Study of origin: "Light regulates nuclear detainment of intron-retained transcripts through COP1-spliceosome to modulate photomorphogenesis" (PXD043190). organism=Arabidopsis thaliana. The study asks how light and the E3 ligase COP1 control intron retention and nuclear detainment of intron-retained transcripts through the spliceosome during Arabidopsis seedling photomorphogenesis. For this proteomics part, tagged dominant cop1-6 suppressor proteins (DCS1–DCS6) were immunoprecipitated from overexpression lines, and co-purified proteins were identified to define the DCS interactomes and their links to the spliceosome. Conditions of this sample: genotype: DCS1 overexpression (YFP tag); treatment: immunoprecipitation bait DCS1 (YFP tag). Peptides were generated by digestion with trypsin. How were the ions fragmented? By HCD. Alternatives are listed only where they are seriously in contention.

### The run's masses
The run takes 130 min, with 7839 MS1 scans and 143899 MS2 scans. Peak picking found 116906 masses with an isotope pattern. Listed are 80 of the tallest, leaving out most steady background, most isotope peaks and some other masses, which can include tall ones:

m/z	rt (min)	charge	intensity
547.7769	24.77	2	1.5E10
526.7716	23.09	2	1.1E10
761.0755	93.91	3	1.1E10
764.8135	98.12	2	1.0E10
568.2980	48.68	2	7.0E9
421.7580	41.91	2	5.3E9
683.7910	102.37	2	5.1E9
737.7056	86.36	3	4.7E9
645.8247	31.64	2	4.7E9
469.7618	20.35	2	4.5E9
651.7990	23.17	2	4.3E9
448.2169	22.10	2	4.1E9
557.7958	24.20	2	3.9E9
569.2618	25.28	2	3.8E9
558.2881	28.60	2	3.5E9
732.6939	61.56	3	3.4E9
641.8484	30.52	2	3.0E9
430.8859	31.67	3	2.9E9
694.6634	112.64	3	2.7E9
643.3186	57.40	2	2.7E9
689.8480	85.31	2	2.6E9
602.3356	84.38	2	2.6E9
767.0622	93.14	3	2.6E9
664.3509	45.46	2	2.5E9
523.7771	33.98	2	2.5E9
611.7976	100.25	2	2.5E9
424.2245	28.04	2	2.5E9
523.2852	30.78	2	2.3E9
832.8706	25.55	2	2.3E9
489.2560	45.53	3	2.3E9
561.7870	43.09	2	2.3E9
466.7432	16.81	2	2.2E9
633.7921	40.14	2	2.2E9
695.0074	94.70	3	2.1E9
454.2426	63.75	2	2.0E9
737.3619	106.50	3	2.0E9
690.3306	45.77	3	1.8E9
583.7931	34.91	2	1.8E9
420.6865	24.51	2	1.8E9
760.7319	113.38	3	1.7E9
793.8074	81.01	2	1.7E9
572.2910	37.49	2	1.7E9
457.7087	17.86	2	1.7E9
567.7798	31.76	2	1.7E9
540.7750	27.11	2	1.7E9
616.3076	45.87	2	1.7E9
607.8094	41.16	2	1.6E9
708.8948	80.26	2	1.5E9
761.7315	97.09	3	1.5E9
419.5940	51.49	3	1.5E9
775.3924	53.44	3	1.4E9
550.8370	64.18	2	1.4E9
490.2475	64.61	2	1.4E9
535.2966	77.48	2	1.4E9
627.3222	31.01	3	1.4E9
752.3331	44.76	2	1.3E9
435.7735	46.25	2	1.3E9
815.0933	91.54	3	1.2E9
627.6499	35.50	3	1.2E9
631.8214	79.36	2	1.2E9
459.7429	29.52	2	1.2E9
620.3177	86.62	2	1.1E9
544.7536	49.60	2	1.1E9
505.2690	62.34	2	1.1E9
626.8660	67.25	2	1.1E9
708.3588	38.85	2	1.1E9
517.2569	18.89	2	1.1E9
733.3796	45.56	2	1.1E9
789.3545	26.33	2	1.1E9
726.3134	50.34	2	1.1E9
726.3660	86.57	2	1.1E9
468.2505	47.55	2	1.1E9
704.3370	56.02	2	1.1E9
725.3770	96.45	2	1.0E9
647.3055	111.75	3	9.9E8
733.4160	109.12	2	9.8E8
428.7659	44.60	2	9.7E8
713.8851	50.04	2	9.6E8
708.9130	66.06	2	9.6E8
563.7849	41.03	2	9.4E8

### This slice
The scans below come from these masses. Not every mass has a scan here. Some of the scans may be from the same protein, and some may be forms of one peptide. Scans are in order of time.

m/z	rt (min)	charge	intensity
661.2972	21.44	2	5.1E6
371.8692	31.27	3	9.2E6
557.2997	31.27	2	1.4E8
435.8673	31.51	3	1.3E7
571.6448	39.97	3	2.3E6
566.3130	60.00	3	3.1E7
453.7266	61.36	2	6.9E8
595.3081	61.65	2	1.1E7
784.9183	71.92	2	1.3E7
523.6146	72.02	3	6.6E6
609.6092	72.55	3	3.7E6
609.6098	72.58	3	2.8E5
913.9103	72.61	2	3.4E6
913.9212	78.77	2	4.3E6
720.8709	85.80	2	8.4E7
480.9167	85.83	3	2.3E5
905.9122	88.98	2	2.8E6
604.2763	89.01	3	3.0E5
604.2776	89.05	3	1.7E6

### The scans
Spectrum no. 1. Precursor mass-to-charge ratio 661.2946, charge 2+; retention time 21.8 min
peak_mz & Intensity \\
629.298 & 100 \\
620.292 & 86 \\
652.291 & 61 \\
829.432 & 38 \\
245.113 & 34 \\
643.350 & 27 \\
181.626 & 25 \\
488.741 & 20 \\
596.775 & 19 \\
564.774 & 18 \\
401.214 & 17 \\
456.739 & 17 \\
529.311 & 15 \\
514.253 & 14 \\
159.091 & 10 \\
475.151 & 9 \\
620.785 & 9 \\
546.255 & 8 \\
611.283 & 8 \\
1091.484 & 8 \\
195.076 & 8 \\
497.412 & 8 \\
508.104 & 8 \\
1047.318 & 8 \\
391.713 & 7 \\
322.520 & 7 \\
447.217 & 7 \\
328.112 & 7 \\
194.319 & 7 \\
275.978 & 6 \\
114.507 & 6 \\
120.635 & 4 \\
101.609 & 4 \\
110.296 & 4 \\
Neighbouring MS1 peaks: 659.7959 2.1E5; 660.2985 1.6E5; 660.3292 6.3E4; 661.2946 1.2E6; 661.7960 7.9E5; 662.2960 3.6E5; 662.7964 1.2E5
Suggested sequence: ETDM(ox)WNKRPE (99%)
Explained peaks:
245.113 y2
401.214 y3
529.311 y4
643.350 y5
829.432 y6
488.741 y7^2
1091.484 y8
546.255 y8^2
596.775 y9^2
456.739 y7-64^2
514.253 y8-64^2
564.774 y9-64^2
328.112 b3-18
475.151 b4-18
629.298 precursor-64^2
652.291 precursor-18^2
159.091 immonium W

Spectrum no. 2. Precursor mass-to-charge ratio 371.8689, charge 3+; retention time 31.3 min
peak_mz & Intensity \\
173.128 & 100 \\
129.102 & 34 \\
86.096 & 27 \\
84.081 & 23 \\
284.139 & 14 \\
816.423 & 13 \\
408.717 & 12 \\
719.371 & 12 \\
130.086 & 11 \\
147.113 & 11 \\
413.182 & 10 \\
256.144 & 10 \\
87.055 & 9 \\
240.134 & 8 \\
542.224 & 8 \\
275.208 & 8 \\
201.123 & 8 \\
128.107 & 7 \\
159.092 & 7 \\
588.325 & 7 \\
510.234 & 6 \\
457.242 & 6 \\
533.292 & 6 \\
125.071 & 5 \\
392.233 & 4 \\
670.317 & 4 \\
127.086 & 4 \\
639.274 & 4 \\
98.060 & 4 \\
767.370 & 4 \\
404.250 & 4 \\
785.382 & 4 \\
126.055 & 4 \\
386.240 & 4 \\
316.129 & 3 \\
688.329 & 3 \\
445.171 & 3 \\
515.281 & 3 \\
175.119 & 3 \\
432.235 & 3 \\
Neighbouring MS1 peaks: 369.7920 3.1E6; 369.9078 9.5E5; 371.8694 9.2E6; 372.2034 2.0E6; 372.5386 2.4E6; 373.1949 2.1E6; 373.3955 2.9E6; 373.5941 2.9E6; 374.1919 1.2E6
Suggested sequence: SLPPWEEKK (99%)
Explained peaks:
147.113 y1
275.208 y2
404.250 y3
533.292 y4
719.371 y5
816.423 y6
408.717 y6^2
457.242 y7^2
201.123 b2
129.102 y1-18
130.086 y1-17
386.240 y3-18
515.281 y4-18
173.128 a2
256.144 int. PW-28
284.139 int. PW
316.129 int. WE
413.182 int. PWE
445.171 int. WEE
510.234 int. PPWE
542.224 int. PWEE
639.274 int. PPWEE
670.317 int. PWEEK
767.370 int. PPWEEK
84.081 immonium K-17
86.096 immonium L/I
159.092 immonium W

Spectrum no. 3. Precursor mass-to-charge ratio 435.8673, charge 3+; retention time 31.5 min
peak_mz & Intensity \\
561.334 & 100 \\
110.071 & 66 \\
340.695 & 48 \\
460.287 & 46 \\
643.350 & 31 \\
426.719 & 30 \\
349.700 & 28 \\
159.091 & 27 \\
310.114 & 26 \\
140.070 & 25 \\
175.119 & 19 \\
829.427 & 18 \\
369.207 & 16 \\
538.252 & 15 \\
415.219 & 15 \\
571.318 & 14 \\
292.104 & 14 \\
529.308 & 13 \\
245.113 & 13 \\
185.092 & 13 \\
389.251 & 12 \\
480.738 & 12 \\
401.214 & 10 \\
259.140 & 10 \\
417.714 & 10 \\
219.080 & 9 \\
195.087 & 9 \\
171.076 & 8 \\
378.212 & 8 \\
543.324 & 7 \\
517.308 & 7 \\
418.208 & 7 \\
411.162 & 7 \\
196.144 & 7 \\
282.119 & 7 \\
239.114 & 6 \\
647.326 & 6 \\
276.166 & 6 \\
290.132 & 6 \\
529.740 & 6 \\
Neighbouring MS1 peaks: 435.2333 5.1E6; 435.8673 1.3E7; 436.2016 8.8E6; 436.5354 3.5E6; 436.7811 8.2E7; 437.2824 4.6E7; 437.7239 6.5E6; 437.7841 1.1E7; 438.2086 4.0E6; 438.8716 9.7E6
Against scan 1, this peptide measures about 15.99 Da lighter. The peaks in common include scan 1's y2, y3, y4, y5 and y6. Moved by the same mass, divided by the ion's charge: that scan's y7^2 to 480.738, y8^2 to 538.252.
Suggested sequence: ETDMWNKRPE (99%)
Explained peaks:
245.113 y2
401.214 y3
529.308 y4
643.350 y5
829.427 y6
415.219 y6^2
480.738 y7^2
538.252 y8^2
529.740 y8-17^2
159.091 immonium W

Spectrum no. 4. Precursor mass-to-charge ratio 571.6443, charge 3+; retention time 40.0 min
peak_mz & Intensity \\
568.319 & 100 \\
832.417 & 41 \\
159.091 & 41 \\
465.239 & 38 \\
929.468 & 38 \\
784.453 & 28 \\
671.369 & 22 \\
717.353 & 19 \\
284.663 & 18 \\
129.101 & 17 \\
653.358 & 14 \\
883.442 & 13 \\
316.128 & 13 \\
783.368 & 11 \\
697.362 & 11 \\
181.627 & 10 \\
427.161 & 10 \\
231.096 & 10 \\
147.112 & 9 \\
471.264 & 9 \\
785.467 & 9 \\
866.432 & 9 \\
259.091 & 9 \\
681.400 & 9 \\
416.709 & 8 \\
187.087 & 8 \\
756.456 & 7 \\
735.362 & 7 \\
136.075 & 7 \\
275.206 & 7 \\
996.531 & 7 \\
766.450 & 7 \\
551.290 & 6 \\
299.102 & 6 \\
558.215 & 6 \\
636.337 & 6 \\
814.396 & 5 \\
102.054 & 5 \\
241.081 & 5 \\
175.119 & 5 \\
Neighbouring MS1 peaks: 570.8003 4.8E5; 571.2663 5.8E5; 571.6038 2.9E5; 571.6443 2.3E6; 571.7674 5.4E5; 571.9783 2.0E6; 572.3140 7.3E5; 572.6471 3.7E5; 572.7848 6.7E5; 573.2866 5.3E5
Suggested sequence: KVNLESLPPW(ox)EEKK (40%); or another sequence or form (60%)
Explained peaks:
147.112 y1
275.206 y2
735.362 y5
832.417 y6
416.709 y6^2
929.468 y7
465.239 y7^2
671.369 b6
784.453 b7
129.101 y1-18
717.353 y5-18
814.396 y6-18
653.358 b6-18
766.450 b7-18
756.456 a7
231.096 int. EE-28
241.081 int. EE-18
259.091 int. EE
558.215 int. PW(ox)EE
783.368 int. PPW(ox)EEK
102.054 immonium E
159.091 immonium W

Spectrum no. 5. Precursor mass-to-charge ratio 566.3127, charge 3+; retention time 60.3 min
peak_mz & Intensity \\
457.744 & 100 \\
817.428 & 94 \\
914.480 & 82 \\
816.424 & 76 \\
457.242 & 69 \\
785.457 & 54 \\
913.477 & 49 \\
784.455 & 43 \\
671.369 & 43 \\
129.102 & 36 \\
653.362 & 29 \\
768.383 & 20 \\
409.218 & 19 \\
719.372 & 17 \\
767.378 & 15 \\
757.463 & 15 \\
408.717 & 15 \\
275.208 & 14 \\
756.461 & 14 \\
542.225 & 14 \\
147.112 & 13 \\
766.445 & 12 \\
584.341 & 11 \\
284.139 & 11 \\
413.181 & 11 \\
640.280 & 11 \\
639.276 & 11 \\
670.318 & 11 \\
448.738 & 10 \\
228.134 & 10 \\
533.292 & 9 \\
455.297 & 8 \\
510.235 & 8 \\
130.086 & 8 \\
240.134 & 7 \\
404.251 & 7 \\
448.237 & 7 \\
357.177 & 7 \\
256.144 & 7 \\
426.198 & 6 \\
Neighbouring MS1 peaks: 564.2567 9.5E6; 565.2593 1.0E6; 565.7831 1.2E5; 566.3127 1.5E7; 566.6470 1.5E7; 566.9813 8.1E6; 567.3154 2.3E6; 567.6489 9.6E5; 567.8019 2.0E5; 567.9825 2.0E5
Against scan 2, this peptide measures about 583.33 Da heavier. Recurring here: that scan's y1, y2, y3, y4, y5, y6, y6^2 and y7^2. Shifted by that mass: scan 2's b2 to 784.455 (b7 here).
Suggested sequence: KVNLESLPPWEEKK (99%)
Explained peaks:
147.112 y1
275.208 y2
404.251 y3
533.292 y4
719.372 y5
816.424 y6
408.717 y6^2
913.477 y7
457.242 y7^2
455.297 b4
584.341 b5
671.369 b6
784.455 b7
129.102 y1-18
130.086 y1-17
448.237 y7-18^2
653.362 b6-18
766.445 b7-18
756.461 a7
228.134 int. NL
256.144 int. PW-28
284.139 int. PW
357.177 int. NLE
413.181 int. PWE
510.235 int. PPWE
542.225 int. PWEE
639.276 int. PPWEE
670.318 int. PWEEK

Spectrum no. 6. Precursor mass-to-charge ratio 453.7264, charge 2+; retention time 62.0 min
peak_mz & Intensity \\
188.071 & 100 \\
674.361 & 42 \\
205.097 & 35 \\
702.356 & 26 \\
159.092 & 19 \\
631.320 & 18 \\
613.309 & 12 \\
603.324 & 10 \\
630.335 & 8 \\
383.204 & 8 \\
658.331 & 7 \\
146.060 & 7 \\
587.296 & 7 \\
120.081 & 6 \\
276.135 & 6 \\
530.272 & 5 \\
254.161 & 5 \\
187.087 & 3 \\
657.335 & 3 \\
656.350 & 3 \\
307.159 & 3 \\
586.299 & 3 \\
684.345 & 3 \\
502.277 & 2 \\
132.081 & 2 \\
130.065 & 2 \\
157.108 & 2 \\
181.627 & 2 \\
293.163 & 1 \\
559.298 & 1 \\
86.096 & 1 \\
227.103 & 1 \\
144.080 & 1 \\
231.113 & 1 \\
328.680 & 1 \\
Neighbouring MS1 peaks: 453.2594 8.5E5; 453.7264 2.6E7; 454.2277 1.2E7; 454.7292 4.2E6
Suggested sequence: RPEFTAW (99%)
Explained peaks:
205.097 y1
276.135 y2
254.161 b2
383.204 b3
530.272 b4
631.320 b5
702.356 b6
187.087 y1-18
613.309 b5-18
307.159 b5-18^2
684.345 b6-18
502.277 a4
603.324 a5
674.361 a6
227.103 int. PE
120.081 immonium F
159.092 immonium W

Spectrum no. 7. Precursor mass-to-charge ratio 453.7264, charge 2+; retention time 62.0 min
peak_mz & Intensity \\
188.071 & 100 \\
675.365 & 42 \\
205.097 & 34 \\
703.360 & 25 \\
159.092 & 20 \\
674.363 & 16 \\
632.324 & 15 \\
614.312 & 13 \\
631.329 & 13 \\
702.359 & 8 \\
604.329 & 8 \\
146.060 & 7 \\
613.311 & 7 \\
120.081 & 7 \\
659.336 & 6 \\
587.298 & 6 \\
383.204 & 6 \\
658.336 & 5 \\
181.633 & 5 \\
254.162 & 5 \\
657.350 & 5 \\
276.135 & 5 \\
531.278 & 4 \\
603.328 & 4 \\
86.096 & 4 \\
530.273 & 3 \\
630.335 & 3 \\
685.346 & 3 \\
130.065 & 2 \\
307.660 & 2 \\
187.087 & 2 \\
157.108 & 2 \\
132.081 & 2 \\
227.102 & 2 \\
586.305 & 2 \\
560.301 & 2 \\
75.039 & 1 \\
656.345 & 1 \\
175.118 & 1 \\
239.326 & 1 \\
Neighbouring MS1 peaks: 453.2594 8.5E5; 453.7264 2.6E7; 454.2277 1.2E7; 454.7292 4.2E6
Same precursor as scan 6 and at about the same time. Recurring here: that scan's b2, b3, b4, b6, y1 and y2.
Suggested sequence: RPEFTAW (99%)
Explained peaks:
205.097 y1
276.135 y2
254.162 b2
383.204 b3
530.273 b4
702.359 b6
187.087 y1-18
613.311 b5-18
674.363 a6
120.081 immonium F
159.092 immonium W

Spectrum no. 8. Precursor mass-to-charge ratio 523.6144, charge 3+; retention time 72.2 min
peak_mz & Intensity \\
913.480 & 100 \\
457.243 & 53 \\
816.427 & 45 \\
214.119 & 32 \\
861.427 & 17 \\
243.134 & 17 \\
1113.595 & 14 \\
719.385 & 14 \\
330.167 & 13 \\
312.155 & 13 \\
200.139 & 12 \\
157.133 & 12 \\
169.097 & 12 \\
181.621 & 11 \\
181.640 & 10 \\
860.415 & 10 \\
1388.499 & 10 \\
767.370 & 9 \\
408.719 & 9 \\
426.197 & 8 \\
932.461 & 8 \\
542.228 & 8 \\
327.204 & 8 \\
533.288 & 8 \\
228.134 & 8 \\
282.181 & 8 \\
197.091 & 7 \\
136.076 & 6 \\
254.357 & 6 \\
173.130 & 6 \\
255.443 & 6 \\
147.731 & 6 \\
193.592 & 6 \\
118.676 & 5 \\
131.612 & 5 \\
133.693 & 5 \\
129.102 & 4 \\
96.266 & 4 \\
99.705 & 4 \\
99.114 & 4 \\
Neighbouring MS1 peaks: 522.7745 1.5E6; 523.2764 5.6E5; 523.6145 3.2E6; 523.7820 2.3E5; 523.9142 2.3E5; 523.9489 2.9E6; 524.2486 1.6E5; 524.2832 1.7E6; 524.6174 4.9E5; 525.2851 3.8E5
Against scan 5, the neutral mass is about 128.09 Da lighter. Shared peaks include that scan's y4, y6, y6^2, y7 and y7^2. Moved by the same mass: scan 5's b4 to 327.204 (b3 here).
Suggested sequence: VNLESLPPWEEKK (99%)
Explained peaks:
533.288 y4
816.427 y6
408.719 y6^2
913.480 y7
457.243 y7^2
1113.595 y9
214.119 b2
327.204 b3
129.102 y1-18
197.091 b2-17
200.139 int. NL-28
228.134 int. NL
243.134 int. LE
312.155 int. LES-18
330.167 int. LES
542.228 int. PWEE
767.370 int. PPWEEK

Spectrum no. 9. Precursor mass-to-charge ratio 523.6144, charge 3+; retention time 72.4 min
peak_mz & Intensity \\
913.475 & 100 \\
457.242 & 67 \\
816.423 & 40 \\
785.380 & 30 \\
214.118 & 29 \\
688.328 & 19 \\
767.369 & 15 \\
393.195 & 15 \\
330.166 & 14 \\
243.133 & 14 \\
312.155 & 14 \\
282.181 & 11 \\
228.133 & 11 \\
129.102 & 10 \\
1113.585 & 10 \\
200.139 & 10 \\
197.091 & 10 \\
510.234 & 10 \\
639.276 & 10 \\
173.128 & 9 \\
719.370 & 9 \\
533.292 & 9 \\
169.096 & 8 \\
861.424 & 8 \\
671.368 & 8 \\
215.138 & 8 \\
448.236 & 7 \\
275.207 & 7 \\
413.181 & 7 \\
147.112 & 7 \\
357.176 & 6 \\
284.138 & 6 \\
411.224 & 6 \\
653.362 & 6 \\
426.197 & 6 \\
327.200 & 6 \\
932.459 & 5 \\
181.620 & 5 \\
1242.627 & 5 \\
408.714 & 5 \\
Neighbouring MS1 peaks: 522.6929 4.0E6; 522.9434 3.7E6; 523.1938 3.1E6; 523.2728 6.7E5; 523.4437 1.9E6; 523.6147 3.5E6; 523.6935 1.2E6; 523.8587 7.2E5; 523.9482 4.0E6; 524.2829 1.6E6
The same precursor as scan 8 and at about the same time. Recurring here: scan 8's b2, b3, y4, y6, y6^2, y7, y7^2 and y9.
Suggested sequence: VNLESLPPWEEKK (99%)
Explained peaks:
147.112 y1
275.207 y2
533.292 y4
719.370 y5
816.423 y6
408.714 y6^2
913.475 y7
457.242 y7^2
1113.585 y9
1242.627 y10
214.118 b2
327.200 b3
129.102 y1-18
448.236 y7-18^2
197.091 b2-17
200.139 int. NL-28
215.138 int. LE-28
228.133 int. NL
243.133 int. LE
284.138 int. PW
312.155 int. LES-18
330.166 int. LES
357.176 int. NLE
413.181 int. PWE
510.234 int. PPWE
639.276 int. PPWEE
767.369 int. PPWEEK

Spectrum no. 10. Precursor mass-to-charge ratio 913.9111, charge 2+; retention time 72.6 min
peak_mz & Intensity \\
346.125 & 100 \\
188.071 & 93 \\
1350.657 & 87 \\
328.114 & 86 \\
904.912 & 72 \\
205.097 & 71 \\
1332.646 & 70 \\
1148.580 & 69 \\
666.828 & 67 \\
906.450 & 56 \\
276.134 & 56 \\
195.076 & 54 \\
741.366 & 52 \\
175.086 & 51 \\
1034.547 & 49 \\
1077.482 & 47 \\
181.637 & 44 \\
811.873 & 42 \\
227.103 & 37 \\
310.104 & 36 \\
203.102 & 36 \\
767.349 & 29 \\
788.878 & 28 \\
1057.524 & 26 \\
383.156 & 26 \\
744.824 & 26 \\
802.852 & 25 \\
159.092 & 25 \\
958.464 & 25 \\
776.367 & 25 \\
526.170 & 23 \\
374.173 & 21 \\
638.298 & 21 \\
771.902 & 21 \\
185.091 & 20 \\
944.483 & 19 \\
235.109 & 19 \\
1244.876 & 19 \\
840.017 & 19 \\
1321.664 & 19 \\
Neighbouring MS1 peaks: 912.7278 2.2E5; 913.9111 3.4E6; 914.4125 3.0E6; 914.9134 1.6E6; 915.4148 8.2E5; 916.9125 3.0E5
Against scan 1, the neutral mass is about 505.23 Da heavier. Moved by the same mass, divided by the ion's charge: scan 1's y3 to 906.450 (y7 here), y4 to 1034.547 (y8 here), y5 to 1148.580 (y9 here), y7^2 to 741.366 (y11^2 here).
Suggested sequence: ETDMW(ox)NKRPEFTAW (90%); or ETDM(ox)WNKRPEFTAW (5%)
Explained peaks (first sequence):
205.097 y1
276.134 y2
906.450 y7
1034.547 y8
1148.580 y9
1350.657 y10
741.366 y11^2
346.125 b3
1077.482 b8
811.873 b13^2
1332.646 y10-18
666.828 y10-18^2
328.114 b3-18
767.349 b12-18^2
802.852 b13-18^2
203.102 a2
904.912 precursor-18^2
227.103 int. PE
374.173 int. PEF
159.092 immonium W

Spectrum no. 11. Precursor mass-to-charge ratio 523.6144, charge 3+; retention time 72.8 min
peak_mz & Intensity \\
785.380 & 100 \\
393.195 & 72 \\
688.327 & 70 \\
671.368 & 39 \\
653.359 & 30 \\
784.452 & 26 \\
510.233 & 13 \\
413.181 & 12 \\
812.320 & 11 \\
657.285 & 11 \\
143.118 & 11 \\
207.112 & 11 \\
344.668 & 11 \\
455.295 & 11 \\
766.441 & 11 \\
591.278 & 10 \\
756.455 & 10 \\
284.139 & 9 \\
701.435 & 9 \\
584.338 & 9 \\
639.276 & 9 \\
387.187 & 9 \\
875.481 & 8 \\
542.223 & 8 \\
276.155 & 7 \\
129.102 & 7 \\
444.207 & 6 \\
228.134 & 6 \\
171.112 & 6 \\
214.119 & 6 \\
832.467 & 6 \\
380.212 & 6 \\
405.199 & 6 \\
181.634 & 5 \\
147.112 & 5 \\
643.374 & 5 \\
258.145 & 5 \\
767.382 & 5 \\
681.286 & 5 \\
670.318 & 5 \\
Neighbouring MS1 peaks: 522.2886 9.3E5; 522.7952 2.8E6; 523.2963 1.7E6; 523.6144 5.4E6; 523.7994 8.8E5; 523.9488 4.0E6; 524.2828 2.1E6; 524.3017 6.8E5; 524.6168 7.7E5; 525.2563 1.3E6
Against scan 5, the neutral mass is about 128.09 Da lighter. Shared peaks include that scan's b4, b5, b6, b7 and y1. Shifted by that mass, divided by the ion's charge: that scan's y3 to 276.155 (y2 here), y4 to 405.199 (y3 here), y5 to 591.278 (y4 here), y6 to 688.327 (y5 here), y6^2 to 344.668 (y5^2 here).
Suggested sequence: KVNLESLPPWEEK (99%)
Explained peaks:
147.112 y1
276.155 y2
405.199 y3
591.278 y4
688.327 y5
344.668 y5^2
785.380 y6
393.195 y6^2
455.295 b4
584.338 b5
671.368 b6
784.452 b7
129.102 y1-18
258.145 y2-18
387.187 y3-18
670.318 y5-18
653.359 b6-18
766.441 b7-18
643.374 a6
756.455 a7
214.119 int. VN
228.134 int. NL
284.139 int. PW
413.181 int. PWE
444.207 int. NLES
510.233 int. PPWE
542.223 int. PWEE
639.276 int. PPWEE

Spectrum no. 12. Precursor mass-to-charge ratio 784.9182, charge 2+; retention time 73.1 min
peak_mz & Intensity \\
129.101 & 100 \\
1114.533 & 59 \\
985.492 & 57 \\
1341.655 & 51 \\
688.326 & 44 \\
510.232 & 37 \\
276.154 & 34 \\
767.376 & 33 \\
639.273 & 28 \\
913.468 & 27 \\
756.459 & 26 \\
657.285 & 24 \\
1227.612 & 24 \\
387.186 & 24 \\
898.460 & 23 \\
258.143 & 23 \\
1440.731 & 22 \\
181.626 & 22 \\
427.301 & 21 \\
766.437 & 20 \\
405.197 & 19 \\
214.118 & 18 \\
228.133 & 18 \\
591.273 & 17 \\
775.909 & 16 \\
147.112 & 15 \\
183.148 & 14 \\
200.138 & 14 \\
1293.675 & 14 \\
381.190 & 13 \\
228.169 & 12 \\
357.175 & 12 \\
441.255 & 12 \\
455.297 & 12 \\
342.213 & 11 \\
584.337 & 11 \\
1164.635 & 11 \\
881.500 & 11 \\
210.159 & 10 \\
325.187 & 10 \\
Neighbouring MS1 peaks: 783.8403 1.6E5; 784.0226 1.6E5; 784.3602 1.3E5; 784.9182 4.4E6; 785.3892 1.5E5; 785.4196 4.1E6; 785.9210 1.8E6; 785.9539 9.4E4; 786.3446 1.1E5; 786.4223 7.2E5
Same neutral mass as scan 11, in a different charge state and at about the same time. Shared peaks include that scan's b4, b5, y1, y2, y3, y4 and y5.
Suggested sequence: KVNLESLPPWEEK (99%)
Explained peaks:
147.112 y1
276.154 y2
405.197 y3
591.273 y4
688.326 y5
898.460 y7
985.492 y8
1114.533 y9
1227.612 y10
1341.655 y11
1440.731 y12
228.169 b2
342.213 b3
455.297 b4
584.337 b5
881.500 b8
441.255 b8^2
1164.635 b10
1293.675 b11
129.101 y1-18
258.143 y2-18
387.186 y3-18
210.159 b2-18
325.187 b3-17
766.437 b7-18
427.301 a4
775.909 precursor-18^2
200.138 int. NL-28
214.118 int. VN
228.133 int. NL
357.175 int. NLE
381.190 int. PPW
510.232 int. PPWE
639.273 int. PPWEE

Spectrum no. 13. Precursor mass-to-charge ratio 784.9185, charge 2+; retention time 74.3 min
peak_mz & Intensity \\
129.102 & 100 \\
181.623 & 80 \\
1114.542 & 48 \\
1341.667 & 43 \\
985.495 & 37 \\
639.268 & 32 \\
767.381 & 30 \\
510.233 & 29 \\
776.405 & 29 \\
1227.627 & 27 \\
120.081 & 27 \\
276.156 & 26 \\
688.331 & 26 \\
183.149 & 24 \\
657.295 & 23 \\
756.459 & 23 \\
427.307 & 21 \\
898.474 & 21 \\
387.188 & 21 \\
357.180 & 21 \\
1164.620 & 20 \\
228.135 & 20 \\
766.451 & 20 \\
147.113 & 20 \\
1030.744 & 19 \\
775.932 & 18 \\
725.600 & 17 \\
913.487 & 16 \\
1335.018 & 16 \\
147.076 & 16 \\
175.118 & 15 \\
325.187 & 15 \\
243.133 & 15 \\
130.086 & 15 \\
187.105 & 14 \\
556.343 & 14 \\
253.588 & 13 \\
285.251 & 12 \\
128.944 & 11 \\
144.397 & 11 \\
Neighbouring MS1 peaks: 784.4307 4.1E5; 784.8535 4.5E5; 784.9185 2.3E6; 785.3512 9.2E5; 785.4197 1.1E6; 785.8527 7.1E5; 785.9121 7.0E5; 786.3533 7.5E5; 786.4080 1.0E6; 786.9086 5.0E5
Same precursor as scan 12. The peaks in common include scan 12's y1, y2, y5, y7, y8, y9, y10 and y11.
Suggested sequence: KVNLESLPPWEEK (99%)
Explained peaks:
147.113 y1
276.156 y2
688.331 y5
898.474 y7
985.495 y8
1114.542 y9
1227.627 y10
1341.667 y11
129.102 y1-18
130.086 y1-17
387.188 y3-18
325.187 b3-17
766.451 b7-18
776.405 precursor-17^2
510.233 int. PPWE

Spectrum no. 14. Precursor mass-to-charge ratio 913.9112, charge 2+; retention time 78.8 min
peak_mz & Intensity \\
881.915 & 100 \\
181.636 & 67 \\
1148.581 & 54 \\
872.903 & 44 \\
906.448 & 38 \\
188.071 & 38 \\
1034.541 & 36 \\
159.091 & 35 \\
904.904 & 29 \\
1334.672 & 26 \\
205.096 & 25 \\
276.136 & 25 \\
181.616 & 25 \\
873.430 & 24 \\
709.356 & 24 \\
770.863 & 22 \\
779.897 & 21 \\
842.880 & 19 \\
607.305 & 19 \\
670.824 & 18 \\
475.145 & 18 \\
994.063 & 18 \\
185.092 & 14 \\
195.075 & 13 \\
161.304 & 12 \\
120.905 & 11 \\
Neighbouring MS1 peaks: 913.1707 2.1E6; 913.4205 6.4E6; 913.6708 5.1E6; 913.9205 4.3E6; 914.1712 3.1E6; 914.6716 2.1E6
The same precursor as scan 10, but 6 min later. A modification may sit on another residue here, which would move the fragments between the two sites. The peaks in common include scan 10's y1, y2, y7, y8 and y9.
Suggested sequence: ETDM(ox)WNKRPEFTAW (90%)
Explained peaks:
205.096 y1
276.136 y2
906.448 y7
1034.541 y8
1148.581 y9
1334.672 y10
475.145 b4-18
881.915 precursor-64^2
904.904 precursor-18^2
159.091 immonium W

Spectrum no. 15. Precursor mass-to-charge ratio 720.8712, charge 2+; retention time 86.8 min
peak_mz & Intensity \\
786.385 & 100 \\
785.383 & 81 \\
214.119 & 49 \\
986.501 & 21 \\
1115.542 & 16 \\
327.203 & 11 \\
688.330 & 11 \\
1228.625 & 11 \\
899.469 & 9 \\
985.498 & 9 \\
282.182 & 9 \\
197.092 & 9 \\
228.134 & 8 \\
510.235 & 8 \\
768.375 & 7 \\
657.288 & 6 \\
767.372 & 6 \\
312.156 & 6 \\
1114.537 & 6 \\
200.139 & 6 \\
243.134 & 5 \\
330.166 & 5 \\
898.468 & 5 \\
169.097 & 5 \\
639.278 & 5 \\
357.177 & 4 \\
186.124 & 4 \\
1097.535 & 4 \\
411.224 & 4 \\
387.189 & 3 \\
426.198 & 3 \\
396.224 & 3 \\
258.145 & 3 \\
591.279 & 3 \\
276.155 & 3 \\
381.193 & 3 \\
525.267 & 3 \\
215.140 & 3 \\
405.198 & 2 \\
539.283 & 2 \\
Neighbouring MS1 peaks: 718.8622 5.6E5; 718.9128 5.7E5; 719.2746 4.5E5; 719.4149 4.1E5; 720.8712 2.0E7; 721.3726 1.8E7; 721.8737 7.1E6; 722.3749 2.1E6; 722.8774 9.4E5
Compared with scan 8, the neutral mass is about 128.09 Da lighter. Shared peaks include that scan's b2 and b3. Moved by the same mass: that scan's y4 to 405.198 (y3 here), y6 to 688.330 (y5 here), y7 to 785.383 (y6 here), y9 to 985.498 (y8 here).
Suggested sequence: VNLESLPPWEEK (99%)
Explained peaks:
276.155 y2
405.198 y3
591.279 y4
688.330 y5
785.383 y6
898.468 y7
985.498 y8
1114.537 y9
214.119 b2
327.203 b3
258.145 y2-18
387.189 y3-18
767.372 y6-18
197.092 b2-17
525.267 b5-18
186.124 a2
200.139 int. NL-28
215.140 int. LE-28
228.134 int. NL
243.134 int. LE
312.156 int. LES-18
330.166 int. LES
357.177 int. NLE
381.193 int. PPW
510.235 int. PPWE
639.278 int. PPWEE

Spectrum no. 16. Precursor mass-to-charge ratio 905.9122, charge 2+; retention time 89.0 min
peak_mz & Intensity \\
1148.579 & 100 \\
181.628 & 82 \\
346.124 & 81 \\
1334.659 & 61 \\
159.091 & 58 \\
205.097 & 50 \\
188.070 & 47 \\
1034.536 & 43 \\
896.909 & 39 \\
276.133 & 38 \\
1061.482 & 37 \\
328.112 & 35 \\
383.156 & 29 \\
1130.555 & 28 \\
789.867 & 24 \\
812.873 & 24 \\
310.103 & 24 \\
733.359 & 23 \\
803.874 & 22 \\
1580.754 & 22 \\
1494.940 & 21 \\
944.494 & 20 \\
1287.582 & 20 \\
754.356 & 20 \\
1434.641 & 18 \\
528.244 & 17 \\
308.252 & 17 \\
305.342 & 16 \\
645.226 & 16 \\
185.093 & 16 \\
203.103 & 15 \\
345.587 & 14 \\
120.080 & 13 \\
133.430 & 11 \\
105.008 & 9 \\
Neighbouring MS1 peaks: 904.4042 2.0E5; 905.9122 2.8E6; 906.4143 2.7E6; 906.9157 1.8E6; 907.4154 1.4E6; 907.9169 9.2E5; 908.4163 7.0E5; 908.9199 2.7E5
Relative to scan 10, this peptide measures about 16.00 Da lighter. Recurring here: that scan's b3, y1, y2, y8 and y9. Shifted by that mass, divided by the ion's charge: that scan's b8 to 1061.482, b13^2 to 803.874, y10 to 1334.659, y11^2 to 733.359.
Suggested sequence: ETDMWNKRPEFTAW (99%)
Explained peaks:
205.097 y1
276.133 y2
1034.536 y8
1148.579 y9
1334.659 y10
733.359 y11^2
346.124 b3
1061.482 b8
1287.582 b10
1434.641 b11
803.874 b13^2
1130.555 y9-18
328.112 b3-18
645.226 b5-18
203.103 a2
896.909 precursor-18^2
120.080 immonium F
159.091 immonium W

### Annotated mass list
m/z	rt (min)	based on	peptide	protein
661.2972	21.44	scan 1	ETDM(ox)WNKRPE	MGN6.19
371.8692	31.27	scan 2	SLPPWEEKK	MGN6.19
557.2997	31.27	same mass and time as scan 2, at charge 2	SLPPWEEKK	MGN6.19
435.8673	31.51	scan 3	ETDMWNKRPE	MGN6.19
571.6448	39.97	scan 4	KVNLESLPPW(ox)EEKK (only a guess)	MGN6.19, if the peptide is right
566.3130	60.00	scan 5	KVNLESLPPWEEKK	MGN6.19
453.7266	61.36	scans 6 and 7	RPEFTAW	MGN6.19
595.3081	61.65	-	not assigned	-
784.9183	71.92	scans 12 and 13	KVNLESLPPWEEK	MGN6.19
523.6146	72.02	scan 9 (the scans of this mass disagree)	VNLESLPPWEEKK	MGN6.19
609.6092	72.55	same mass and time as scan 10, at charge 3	ETDMW(ox)NKRPEFTAW (site uncertain)	MGN6.19
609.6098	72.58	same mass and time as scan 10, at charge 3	ETDMW(ox)NKRPEFTAW (site uncertain)	MGN6.19
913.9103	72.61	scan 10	ETDMW(ox)NKRPEFTAW (site uncertain)	MGN6.19
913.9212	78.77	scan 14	ETDM(ox)WNKRPEFTAW	MGN6.19
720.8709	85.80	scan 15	VNLESLPPWEEK	MGN6.19
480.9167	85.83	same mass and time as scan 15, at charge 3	VNLESLPPWEEK	MGN6.19
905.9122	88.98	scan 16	ETDMWNKRPEFTAW	MGN6.19
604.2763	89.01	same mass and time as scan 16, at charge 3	ETDMWNKRPEFTAW	MGN6.19
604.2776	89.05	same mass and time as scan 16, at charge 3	ETDMWNKRPEFTAW	MGN6.19

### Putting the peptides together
- Scans 1, 2, 3, 5, 6, 7, 8, 9, 10, 11, 12, 13, 14, 15 and 16: 8 peptides of Nucleic acid-binding protein (MGN6.19, F4JXC2). These scans cover residues 198-211 and 217-230 of its 351 residues. Scan 4 may belong here too.